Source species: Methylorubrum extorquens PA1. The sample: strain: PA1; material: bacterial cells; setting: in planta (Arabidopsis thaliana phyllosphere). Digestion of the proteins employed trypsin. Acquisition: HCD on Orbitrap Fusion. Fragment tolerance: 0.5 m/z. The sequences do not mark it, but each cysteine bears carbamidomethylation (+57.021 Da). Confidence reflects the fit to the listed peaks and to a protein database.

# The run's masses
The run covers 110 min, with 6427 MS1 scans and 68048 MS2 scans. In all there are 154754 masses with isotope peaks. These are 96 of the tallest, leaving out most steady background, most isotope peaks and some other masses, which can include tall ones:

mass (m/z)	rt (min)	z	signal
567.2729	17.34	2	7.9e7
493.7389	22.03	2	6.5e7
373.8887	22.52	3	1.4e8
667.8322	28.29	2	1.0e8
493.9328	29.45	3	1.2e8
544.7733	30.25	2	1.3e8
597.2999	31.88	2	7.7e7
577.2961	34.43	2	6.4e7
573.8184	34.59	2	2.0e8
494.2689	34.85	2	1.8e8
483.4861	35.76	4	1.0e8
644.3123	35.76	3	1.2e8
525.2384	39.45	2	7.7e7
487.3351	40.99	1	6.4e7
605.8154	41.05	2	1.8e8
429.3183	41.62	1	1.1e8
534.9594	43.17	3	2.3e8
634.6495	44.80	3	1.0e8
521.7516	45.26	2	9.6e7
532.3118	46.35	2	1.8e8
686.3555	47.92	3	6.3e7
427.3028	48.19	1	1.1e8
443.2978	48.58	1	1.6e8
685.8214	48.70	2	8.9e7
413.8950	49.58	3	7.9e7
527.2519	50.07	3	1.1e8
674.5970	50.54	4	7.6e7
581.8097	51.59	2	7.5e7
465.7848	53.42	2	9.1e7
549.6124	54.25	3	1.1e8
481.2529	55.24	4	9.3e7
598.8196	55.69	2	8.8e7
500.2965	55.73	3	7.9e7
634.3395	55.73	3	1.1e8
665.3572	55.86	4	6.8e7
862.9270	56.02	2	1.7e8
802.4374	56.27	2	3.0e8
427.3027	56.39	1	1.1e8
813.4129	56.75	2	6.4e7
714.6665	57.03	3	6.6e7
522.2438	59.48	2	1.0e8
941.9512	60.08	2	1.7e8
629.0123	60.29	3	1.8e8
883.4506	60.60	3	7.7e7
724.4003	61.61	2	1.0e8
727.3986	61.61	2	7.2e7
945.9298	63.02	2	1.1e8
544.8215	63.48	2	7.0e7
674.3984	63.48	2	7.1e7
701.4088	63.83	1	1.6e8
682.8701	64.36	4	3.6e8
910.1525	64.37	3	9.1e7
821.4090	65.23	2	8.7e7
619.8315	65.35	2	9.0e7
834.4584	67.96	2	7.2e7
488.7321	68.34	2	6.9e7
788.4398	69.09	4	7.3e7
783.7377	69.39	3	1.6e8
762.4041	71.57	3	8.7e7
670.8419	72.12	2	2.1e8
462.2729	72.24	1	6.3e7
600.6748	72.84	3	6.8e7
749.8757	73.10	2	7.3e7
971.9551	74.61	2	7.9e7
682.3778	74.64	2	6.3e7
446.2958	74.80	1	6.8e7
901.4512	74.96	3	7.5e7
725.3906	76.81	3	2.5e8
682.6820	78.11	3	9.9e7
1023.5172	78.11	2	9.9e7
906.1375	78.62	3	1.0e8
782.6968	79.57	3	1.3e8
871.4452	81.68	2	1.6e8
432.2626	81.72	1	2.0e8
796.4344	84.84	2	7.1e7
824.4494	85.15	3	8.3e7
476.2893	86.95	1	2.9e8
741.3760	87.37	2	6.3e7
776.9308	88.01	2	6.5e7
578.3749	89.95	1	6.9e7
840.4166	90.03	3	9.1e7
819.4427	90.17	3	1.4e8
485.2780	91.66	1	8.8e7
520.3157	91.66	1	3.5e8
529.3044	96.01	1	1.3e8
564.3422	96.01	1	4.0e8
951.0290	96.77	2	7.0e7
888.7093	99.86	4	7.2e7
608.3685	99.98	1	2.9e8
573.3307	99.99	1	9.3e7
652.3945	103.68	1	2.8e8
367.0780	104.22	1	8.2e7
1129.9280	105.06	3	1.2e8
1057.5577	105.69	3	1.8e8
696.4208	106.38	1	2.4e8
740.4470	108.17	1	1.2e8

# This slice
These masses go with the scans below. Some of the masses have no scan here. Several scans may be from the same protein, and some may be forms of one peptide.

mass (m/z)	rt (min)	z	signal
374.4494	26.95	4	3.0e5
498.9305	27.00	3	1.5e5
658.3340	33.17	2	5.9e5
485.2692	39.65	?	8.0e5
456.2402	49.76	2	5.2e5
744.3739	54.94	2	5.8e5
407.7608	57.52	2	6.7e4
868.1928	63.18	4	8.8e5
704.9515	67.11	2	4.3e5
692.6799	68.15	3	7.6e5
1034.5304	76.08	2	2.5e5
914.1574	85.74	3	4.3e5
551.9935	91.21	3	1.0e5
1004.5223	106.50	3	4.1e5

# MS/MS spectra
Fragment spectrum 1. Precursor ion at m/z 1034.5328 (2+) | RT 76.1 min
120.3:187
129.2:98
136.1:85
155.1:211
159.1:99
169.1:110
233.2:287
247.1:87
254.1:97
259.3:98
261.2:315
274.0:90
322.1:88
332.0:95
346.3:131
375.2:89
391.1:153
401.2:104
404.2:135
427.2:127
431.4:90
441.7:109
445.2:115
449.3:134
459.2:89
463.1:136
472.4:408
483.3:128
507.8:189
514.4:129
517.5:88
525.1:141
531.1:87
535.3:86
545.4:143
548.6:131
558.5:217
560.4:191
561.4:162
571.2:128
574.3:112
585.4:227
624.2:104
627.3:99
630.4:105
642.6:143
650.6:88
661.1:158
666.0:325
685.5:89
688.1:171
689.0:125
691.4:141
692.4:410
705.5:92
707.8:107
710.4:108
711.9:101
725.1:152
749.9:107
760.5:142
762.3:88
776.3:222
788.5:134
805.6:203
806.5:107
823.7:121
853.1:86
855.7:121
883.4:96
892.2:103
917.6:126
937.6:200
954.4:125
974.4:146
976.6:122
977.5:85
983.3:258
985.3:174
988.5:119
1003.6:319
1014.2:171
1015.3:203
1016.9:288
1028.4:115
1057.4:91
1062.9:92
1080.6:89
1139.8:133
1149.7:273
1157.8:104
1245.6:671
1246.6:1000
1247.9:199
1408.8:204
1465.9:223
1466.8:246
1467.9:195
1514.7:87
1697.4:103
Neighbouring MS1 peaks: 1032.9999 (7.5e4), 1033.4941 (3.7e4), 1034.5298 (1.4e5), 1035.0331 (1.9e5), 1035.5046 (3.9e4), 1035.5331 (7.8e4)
Peak annotations: y5 (560.4), y6 +M (691.4), y11 (1245.6), y12 +Y (1408.8), y13 +G (1465.9), b2 +LF (261.2), b4 +IG (431.4), y4-NH3 (472.4), b5-H2O (514.4), b6-H2O (585.4), b8-H2O (805.6), b12-H2O (1246.6), a2 (233.2), a3 (346.3), imm F (120.3), imm Y (136.1), b8-H2O M+1 (806.5), y13 M+1 (1466.8)
ID: LFIGTAGYPSQEIMAQSVR
Confidence in the match: 99%
Close rivals: none found
From: Multifunctional fusion protein (thiG, A0A2N9AY95, Methylorubrum extorquens)

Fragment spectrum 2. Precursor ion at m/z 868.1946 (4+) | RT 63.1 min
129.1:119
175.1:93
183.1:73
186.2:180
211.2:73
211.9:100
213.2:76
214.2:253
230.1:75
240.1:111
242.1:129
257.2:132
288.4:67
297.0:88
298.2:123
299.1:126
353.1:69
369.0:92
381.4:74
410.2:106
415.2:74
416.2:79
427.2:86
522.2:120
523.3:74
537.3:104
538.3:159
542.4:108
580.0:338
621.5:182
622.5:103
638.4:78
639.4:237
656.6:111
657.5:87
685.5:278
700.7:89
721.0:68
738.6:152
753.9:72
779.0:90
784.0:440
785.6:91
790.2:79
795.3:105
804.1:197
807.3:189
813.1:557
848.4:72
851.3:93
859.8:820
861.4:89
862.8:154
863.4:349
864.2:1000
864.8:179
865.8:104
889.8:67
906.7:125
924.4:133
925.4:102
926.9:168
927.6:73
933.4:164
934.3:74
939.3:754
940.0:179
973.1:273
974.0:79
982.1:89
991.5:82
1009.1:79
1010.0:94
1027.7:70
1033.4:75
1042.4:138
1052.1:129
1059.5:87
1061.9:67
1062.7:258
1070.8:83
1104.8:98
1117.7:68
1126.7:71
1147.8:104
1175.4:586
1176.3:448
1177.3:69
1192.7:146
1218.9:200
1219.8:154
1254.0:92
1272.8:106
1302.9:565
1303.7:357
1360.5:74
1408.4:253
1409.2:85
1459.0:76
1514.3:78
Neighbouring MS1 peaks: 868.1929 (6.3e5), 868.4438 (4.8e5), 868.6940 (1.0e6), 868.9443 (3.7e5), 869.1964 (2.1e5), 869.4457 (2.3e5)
Peak annotations: y1 +R (175.1), y4 +YLA (522.2), y6 +TD (738.6), y8 +AD (924.4), y10++ +PH (580.0), y11 +N (1272.8), y12++ +P (685.5), y16++ (926.9), y19++ +AAQ (1061.9), y20++ +E (1126.7), y21++ +P (1175.4), y21+++ (784.0), y23++ +AS (1254.0), y24++ +P (1302.9), y25+++ +L (906.7), b2 +QL (242.1), b3 +G (299.1), b4 +Q (427.2), y20-H2O++ (1117.7), b4-NH3 (410.2), b5-H2O (537.3), b5-NH3 (538.3), b6-H2O (638.4), b8-H2O (848.4), b22-H2O++ (1147.8), a2 or b4++ (214.2), y14++ or y22+++ (813.1), y26+++ or b27-H2O+++ (939.3), y22++ or b12 (1218.9)
ID: QLGQQTPLPASPEAAQLDRVPNPHADTDYLAR
Confidence in the match: 99%
Close rivals: none found
From: NADPH-dependent 7-cyano-7-deazaguanine reductase (queF, A9W6G8, Methylorubrum extorquens)

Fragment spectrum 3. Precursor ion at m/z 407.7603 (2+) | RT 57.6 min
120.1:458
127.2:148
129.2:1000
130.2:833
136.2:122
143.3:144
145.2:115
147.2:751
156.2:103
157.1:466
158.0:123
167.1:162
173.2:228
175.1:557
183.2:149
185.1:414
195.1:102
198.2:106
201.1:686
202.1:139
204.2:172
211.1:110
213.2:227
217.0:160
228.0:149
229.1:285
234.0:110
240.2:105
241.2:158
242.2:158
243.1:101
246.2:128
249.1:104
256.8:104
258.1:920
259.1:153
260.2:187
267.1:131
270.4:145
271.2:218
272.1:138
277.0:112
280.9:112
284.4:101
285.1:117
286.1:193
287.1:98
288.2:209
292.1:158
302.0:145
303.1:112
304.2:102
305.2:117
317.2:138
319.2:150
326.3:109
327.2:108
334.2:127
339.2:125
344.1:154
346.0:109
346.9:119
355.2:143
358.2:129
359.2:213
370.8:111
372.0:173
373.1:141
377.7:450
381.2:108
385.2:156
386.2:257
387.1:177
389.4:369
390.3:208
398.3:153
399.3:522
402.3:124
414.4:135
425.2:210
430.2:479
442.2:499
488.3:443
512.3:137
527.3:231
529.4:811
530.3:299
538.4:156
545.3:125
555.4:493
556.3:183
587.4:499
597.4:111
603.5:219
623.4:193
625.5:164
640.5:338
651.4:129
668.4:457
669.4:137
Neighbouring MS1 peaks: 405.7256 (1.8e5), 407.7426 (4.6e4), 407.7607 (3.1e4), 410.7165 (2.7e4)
Peak annotations: y1 +K (147.2), y2 +L (260.2), y4 +GL (430.2), y5 +V (529.4), b3 +ERV (385.2), b4 +G (442.2), b5 +L (555.4), b6 +L (668.4), y1-H2O (129.2), b6-NH3 (651.4), a2 (258.1), y5 M+1 (530.3), b5 M+1 (556.3), b6 M+1 (669.4)
ID: ERVGLLK
Confidence in the match: 65%
Close rivals: none found
From: Phosphoserine phosphatase (serB, A0AAX3W9Z8, Methylorubrum extorquens), if the peptide is right

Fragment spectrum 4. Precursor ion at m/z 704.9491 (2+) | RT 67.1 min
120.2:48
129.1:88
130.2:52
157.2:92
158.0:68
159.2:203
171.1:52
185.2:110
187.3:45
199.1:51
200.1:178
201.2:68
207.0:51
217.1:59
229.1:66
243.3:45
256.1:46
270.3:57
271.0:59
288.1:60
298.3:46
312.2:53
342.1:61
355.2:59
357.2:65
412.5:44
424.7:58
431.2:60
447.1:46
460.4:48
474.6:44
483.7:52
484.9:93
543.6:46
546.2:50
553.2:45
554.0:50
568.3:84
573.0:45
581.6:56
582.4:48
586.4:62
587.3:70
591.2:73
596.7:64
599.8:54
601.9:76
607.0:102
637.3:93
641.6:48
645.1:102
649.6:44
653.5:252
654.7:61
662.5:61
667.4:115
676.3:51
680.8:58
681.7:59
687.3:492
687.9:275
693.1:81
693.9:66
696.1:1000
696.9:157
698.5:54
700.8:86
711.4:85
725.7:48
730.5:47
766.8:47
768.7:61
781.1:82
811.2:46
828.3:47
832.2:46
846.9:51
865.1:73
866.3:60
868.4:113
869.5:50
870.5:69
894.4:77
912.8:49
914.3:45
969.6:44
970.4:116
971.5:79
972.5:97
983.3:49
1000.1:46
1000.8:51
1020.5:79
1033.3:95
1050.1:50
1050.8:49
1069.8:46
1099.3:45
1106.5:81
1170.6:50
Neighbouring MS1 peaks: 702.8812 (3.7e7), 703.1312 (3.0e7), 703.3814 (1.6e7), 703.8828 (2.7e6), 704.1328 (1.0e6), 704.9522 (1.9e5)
Peak annotations: none made
ID: unknown

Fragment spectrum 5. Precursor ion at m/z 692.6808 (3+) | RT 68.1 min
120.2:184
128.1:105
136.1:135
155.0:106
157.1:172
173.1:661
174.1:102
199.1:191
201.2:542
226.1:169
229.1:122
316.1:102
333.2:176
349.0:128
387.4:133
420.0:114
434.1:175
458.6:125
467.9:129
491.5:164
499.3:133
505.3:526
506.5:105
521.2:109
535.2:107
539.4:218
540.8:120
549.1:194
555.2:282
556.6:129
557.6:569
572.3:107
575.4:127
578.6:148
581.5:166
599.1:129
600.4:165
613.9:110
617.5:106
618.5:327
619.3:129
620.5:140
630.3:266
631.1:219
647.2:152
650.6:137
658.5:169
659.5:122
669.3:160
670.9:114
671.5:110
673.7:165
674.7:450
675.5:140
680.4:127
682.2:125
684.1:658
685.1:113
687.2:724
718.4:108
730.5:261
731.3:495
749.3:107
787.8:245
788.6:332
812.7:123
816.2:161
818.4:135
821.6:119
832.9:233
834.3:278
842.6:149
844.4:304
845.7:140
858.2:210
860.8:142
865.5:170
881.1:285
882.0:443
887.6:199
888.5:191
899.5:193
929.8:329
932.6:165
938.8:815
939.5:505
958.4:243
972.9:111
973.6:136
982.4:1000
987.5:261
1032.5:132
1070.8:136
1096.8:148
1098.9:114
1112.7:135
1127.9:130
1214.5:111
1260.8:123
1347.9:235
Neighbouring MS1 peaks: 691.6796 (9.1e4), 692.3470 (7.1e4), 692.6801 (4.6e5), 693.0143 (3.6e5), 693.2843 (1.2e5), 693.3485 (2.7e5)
Peak annotations: y3 +GTR (333.2), y4 +T (434.1), y5 +A (505.3), y6 +L (618.5), y7 +I (731.3), y8 +L (844.4), y9++ +H (491.5), y10 +D (1096.8), y10++ (549.1), y16++ (881.1), y17++ +D (938.8), y18++ +S (982.4), b2 +LS (201.2), y6-H2O (600.4), a2 (173.1), b12++ or y12++ (673.7), y13++ or b7 (730.5), parent-H2O+++ (687.2), imm Y (136.1), y5 M+1 (506.5), y6 M+1 (619.3)
ID: LSDGEDLSYDHLILATGTR
Confidence in the match: 99%
Close rivals: none found
From: FAD-dependent oxidoreductase (KEC54_04900, A0AAX3WH97, Methylorubrum extorquens)

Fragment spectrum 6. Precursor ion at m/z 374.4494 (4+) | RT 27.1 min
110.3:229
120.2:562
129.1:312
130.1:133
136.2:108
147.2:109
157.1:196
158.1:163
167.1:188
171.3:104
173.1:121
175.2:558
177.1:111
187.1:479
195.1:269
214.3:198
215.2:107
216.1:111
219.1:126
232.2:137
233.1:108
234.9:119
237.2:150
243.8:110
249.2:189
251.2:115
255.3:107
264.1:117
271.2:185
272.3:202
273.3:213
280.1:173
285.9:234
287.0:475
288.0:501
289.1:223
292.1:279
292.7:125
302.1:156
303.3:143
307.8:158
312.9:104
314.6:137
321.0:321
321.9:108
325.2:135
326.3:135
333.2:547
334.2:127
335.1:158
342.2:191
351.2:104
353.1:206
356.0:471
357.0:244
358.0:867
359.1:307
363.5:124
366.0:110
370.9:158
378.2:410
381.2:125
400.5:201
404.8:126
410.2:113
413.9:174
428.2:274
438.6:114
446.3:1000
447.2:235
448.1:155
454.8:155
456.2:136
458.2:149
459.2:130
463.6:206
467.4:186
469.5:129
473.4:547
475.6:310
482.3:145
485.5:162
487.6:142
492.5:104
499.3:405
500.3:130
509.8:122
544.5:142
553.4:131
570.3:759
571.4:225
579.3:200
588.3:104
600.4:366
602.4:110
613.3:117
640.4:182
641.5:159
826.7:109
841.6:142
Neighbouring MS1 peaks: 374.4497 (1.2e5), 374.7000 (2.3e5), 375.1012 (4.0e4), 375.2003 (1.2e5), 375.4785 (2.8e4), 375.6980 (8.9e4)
Peak annotations: y1 +R (175.2), y2 +G (232.2), y3 +T (333.2), y4 +L (446.3), y6 +GH (640.4), y6++ (321.0), y7++ +D (378.2), y8++ +A (413.9), y13+++ (475.6), b3 +ANR (342.2), b5 +LD (570.3), b7++ +VA (370.9), b8++ or y4-H2O (428.2), y4 M+1 (447.2), b5 M+1 (571.4)
ID: ANRLDVADGHLTGR
Confidence in the match: 99%
Close rivals: none found
From: Phosphoserine phosphatase (serB, A0AAX3W9Z8, Methylorubrum extorquens)

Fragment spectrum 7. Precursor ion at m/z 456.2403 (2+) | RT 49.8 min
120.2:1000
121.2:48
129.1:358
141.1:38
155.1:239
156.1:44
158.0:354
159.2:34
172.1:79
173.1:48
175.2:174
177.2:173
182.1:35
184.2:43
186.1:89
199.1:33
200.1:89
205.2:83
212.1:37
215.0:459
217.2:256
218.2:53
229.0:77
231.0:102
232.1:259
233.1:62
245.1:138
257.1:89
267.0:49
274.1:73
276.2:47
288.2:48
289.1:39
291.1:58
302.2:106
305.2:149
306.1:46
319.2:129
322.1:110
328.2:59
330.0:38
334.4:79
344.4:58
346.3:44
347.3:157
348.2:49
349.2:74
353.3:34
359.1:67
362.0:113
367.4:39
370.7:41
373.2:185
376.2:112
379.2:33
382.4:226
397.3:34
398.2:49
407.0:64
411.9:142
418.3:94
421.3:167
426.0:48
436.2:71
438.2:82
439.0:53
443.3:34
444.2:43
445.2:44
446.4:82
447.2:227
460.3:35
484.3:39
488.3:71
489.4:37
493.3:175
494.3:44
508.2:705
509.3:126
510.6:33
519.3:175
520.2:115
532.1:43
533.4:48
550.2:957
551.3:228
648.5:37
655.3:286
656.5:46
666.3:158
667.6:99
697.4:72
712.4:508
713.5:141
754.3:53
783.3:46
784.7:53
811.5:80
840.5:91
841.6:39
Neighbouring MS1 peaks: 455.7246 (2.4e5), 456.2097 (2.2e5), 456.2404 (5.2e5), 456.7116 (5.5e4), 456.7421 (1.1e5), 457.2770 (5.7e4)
Peak annotations: y1 +R (175.2), y2 +F (322.1), y3 +V (421.3), y4 +S (508.2), y5 +F (655.3), y6 +G (712.4), y7 +A (783.3), y8 +G (840.5), b2 +AG (129.1), b3 +A (200.1), b4 +G (257.1), b3-H2O (182.1), a3 (172.1), a5 (376.2), parent-H2O++ (447.2), imm F (120.2), y4 M+1 (509.3), y5 M+1 (656.5), y6 M+1 (713.5), y8 M+1 (841.6)
ID: AGAGFSVFR
Confidence in the match: 99%
Close rivals: none found
From: FAD-dependent oxidoreductase (KEC54_04900, A0AAX3WH97, Methylorubrum extorquens)

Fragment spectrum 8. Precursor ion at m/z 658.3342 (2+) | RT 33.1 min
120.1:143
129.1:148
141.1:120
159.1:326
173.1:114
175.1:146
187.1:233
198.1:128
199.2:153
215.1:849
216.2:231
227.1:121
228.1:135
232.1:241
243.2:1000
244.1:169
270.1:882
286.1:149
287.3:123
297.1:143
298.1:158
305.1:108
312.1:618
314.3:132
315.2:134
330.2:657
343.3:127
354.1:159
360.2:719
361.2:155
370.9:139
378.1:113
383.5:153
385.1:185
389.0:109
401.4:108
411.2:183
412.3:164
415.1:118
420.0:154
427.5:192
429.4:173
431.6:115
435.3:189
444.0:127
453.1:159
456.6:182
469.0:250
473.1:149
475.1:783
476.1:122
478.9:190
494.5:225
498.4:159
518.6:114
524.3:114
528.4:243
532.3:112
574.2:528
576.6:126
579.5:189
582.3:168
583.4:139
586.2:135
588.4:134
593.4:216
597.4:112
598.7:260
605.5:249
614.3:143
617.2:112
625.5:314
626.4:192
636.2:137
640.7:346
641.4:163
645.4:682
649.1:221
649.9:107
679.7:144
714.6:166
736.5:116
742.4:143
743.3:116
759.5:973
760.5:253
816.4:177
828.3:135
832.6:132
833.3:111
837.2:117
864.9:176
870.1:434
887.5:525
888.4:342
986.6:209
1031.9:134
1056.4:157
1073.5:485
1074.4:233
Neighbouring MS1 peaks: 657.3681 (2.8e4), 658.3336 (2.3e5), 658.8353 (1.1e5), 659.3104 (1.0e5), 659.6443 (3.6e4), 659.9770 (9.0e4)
Peak annotations: y1 +R (175.1), y2 +G (232.1), y3 +Q (360.2), y4 +D (475.1), y5 +V (574.2), y6 +A (645.4), y7 +N (759.5), y8 +Q (887.5), y9 +V (986.6), y10 +S (1073.5), b2 +IE (243.2), b3 +S (330.2), b4 +V (429.4), b7 +QNA (742.4), b3-H2O (312.1), b4-H2O (411.2), a2 (215.1), y3 M+1 (361.2), y4 M+1 (476.1), y7 M+1 (760.5), y8 M+1 (888.4), y10 M+1 (1074.4)
ID: IESVQNAVDQGR
Confidence in the match: 99%
Close rivals: none found
From: FAD-dependent oxidoreductase (KEC54_04900, A0AAX3WH97, Methylorubrum extorquens)

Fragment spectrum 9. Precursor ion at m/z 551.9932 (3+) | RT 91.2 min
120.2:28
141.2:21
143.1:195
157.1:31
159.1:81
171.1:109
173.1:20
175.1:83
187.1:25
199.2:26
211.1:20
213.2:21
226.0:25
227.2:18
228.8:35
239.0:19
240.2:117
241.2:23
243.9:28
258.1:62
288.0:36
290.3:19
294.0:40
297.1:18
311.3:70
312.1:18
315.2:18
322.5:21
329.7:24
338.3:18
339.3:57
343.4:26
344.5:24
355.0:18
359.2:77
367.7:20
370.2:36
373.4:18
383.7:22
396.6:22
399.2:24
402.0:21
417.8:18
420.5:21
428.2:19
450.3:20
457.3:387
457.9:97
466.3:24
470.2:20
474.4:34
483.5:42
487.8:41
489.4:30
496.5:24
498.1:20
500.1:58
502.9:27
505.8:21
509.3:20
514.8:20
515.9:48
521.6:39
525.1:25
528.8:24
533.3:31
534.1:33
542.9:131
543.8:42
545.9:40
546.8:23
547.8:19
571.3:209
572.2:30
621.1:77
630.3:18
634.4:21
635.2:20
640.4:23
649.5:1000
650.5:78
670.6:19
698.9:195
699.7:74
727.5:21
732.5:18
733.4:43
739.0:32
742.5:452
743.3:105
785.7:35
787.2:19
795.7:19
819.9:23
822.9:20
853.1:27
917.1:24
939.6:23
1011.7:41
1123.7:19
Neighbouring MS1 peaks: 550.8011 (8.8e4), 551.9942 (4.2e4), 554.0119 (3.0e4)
Peak annotations: y1 +R (175.1), y3 +AI (359.2), y8++ (457.3), y9++ +D (514.8), y10++ +I (571.3), y12++ +GV (649.5), y13++ +V (698.9), y14++ +S (742.5), b2 +GL (171.1), b3 +S (258.1), b3-H2O (240.2), a2 (143.1)
ID: GLSVGVIDGLIRDAIR
Confidence in the match: 99%
Close rivals: none found
From: Phosphoserine phosphatase (serB, A0AAX3W9Z8, Methylorubrum extorquens)

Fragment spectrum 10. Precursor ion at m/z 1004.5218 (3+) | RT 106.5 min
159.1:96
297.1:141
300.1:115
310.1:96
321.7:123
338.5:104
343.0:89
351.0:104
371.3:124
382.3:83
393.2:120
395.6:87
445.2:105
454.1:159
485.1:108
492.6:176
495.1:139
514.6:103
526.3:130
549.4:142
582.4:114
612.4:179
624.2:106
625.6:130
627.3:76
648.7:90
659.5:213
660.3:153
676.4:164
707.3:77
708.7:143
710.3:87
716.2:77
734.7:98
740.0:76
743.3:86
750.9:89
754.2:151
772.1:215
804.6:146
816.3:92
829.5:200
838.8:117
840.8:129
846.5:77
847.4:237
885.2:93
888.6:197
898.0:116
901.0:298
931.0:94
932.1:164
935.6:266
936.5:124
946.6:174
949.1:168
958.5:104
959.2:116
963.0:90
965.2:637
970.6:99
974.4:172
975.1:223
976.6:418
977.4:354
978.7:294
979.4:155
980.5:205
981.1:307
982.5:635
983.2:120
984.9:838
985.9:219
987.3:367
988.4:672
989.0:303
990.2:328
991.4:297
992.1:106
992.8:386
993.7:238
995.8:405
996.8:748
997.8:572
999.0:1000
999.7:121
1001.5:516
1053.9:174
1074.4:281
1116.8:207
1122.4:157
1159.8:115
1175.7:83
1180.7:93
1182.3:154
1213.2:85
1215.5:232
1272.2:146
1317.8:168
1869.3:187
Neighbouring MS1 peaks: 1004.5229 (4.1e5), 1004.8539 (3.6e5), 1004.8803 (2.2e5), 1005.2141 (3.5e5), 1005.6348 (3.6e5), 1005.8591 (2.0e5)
Peak annotations: y3 +AFR (393.2), y5 +GV (549.4), y10 (976.6), y13 +PML (1317.8), y13++ (659.5), y14++ +L (716.2), y20++ (980.5), y23++ +IAV (1122.4), b4 (371.3), b25++ (1175.7), y10-H2O (958.5), b10-H2O (935.6), b10-H2O M+1 (936.5)
ID: LGLSPAETIAVGDGANDLPMLGEAGLGVAFR
Confidence in the match: 90%
Close rivals: none found
From: Phosphoserine phosphatase (serB, A0AAX3W9Z8, Methylorubrum extorquens)

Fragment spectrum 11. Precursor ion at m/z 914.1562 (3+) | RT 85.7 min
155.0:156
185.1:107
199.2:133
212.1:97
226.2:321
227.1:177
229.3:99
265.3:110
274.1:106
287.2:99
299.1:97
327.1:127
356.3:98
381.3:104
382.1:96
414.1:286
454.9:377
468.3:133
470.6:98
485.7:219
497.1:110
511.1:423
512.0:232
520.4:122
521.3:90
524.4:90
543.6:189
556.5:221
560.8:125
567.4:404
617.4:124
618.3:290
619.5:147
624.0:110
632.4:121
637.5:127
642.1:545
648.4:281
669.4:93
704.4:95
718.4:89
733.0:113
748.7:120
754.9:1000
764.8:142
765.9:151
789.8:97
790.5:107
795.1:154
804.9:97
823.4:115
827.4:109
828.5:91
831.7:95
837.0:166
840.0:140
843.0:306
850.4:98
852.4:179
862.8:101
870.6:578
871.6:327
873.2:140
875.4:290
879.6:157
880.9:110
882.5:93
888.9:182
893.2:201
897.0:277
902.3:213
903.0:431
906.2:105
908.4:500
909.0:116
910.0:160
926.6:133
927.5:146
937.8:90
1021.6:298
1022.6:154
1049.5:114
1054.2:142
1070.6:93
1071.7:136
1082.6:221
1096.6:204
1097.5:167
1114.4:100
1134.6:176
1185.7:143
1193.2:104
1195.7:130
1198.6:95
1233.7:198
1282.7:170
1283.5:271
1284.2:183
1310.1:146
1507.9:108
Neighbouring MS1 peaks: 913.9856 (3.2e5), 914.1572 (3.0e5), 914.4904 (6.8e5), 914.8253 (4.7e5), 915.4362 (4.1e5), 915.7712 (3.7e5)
Peak annotations: y8 (870.6), y10 +EA (1070.6), y11 +D (1185.7), y12 +P (1282.7), y12++ (642.1), y15 +PGA (1507.9), y25+++ (843.0), b6 (637.5), b9++ +AAE (454.9), b10 +L (1021.6), b10++ (511.1), b11 +L (1134.6), b12 +V (1233.7), b12++ (617.4), y8 M+1 (871.6), b10 M+1 (1022.6)
ID: TLHGEVAAELLVPGAPDEAPALTEALR
Confidence in the match: 90%
Close rivals: none found
From: a variant or close relative of Phosphoserine phosphatase (serB, A0AAX3W9Z8, Methylorubrum extorquens)

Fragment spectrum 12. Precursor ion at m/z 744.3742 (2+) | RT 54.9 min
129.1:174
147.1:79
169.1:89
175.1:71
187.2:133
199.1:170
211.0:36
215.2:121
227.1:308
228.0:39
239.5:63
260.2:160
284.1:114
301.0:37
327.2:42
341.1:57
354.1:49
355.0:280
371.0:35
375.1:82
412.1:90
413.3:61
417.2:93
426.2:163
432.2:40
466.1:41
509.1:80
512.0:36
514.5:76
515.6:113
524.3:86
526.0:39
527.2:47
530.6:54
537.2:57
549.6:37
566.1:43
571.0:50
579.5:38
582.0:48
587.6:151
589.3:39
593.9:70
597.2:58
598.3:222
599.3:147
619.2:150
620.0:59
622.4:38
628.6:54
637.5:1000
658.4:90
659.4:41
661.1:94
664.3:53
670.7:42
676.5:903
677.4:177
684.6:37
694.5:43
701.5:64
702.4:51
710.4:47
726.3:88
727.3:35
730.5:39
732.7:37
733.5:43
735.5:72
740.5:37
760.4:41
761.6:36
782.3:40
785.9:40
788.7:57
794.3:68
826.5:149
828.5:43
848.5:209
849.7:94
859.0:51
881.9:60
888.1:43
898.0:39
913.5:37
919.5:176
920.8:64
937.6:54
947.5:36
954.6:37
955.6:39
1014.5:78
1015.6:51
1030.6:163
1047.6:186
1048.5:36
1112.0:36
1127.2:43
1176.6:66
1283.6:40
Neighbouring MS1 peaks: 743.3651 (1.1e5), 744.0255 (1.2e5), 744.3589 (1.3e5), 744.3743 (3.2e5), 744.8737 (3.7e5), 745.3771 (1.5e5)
Peak annotations: y1 +K (147.1), y2 +L (260.2), y3 +D (375.1), y5 +GF (579.5), y6 +P (676.5), y8 +GD (848.5), y9 +A (919.5), y10 +Q (1047.6), y10++ (524.3), y11 +E (1176.6), y12++ +P (637.5), b2 +LT (215.2), y1-H2O (129.1), y6-H2O (658.4), y10-NH3 (1030.6), b6-H2O (622.4), a2 (187.2), y6 M+1 (677.4), y8 M+1 (849.7), y10 M+1 (1048.5)
ID: LTPEQAGDPGFDLK
Confidence in the match: 99%
Close rivals: none found
From: FAD-dependent oxidoreductase (KEC54_04900, A0AAX3WH97, Methylorubrum extorquens)

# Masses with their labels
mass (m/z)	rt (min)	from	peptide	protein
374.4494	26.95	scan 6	ANRLDVADGHLTGR	serB
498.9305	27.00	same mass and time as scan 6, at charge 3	ANRLDVADGHLTGR	serB
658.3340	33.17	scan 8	IESVQNAVDQGR	FAD-dependent oxidoreductase (A0AAX3WH97)
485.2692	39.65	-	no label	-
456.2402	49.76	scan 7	AGAGFSVFR	FAD-dependent oxidoreductase (A0AAX3WH97)
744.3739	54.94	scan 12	LTPEQAGDPGFDLK	FAD-dependent oxidoreductase (A0AAX3WH97)
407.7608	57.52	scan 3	ERVGLLK (uncertain)	serB, if the peptide is right
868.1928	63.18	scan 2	QLGQQTPLPASPEAAQLDRVPNPHADTDYLAR	queF
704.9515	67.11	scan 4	no label	-
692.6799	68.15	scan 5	LSDGEDLSYDHLILATGTR	FAD-dependent oxidoreductase (A0AAX3WH97)
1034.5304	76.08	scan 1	LFIGTAGYPSQEIMAQSVR	thiG
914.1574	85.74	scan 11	TLHGEVAAELLVPGAPDEAPALTEALR	a variant or close relative of serB
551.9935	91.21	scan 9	GLSVGVIDGLIRDAIR	serB
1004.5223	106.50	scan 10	LGLSPAETIAVGDGANDLPMLGEAGLGVAFR	serB

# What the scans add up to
- Scans 5, 7, 8 and 12: 4 peptides of FAD-dependent oxidoreductase (KEC54_04900, A0AAX3WH97, Methylorubrum extorquens). These scans cover residues 96-114, 300-311, 356-364 and 395-408 of its 413 residues.
- Scans 6, 9, 10 and 11: 4 peptides of Phosphoserine phosphatase (serB, A0AAX3W9Z8, Methylorubrum extorquens) or of its close relatives. Scan 3 may belong here too.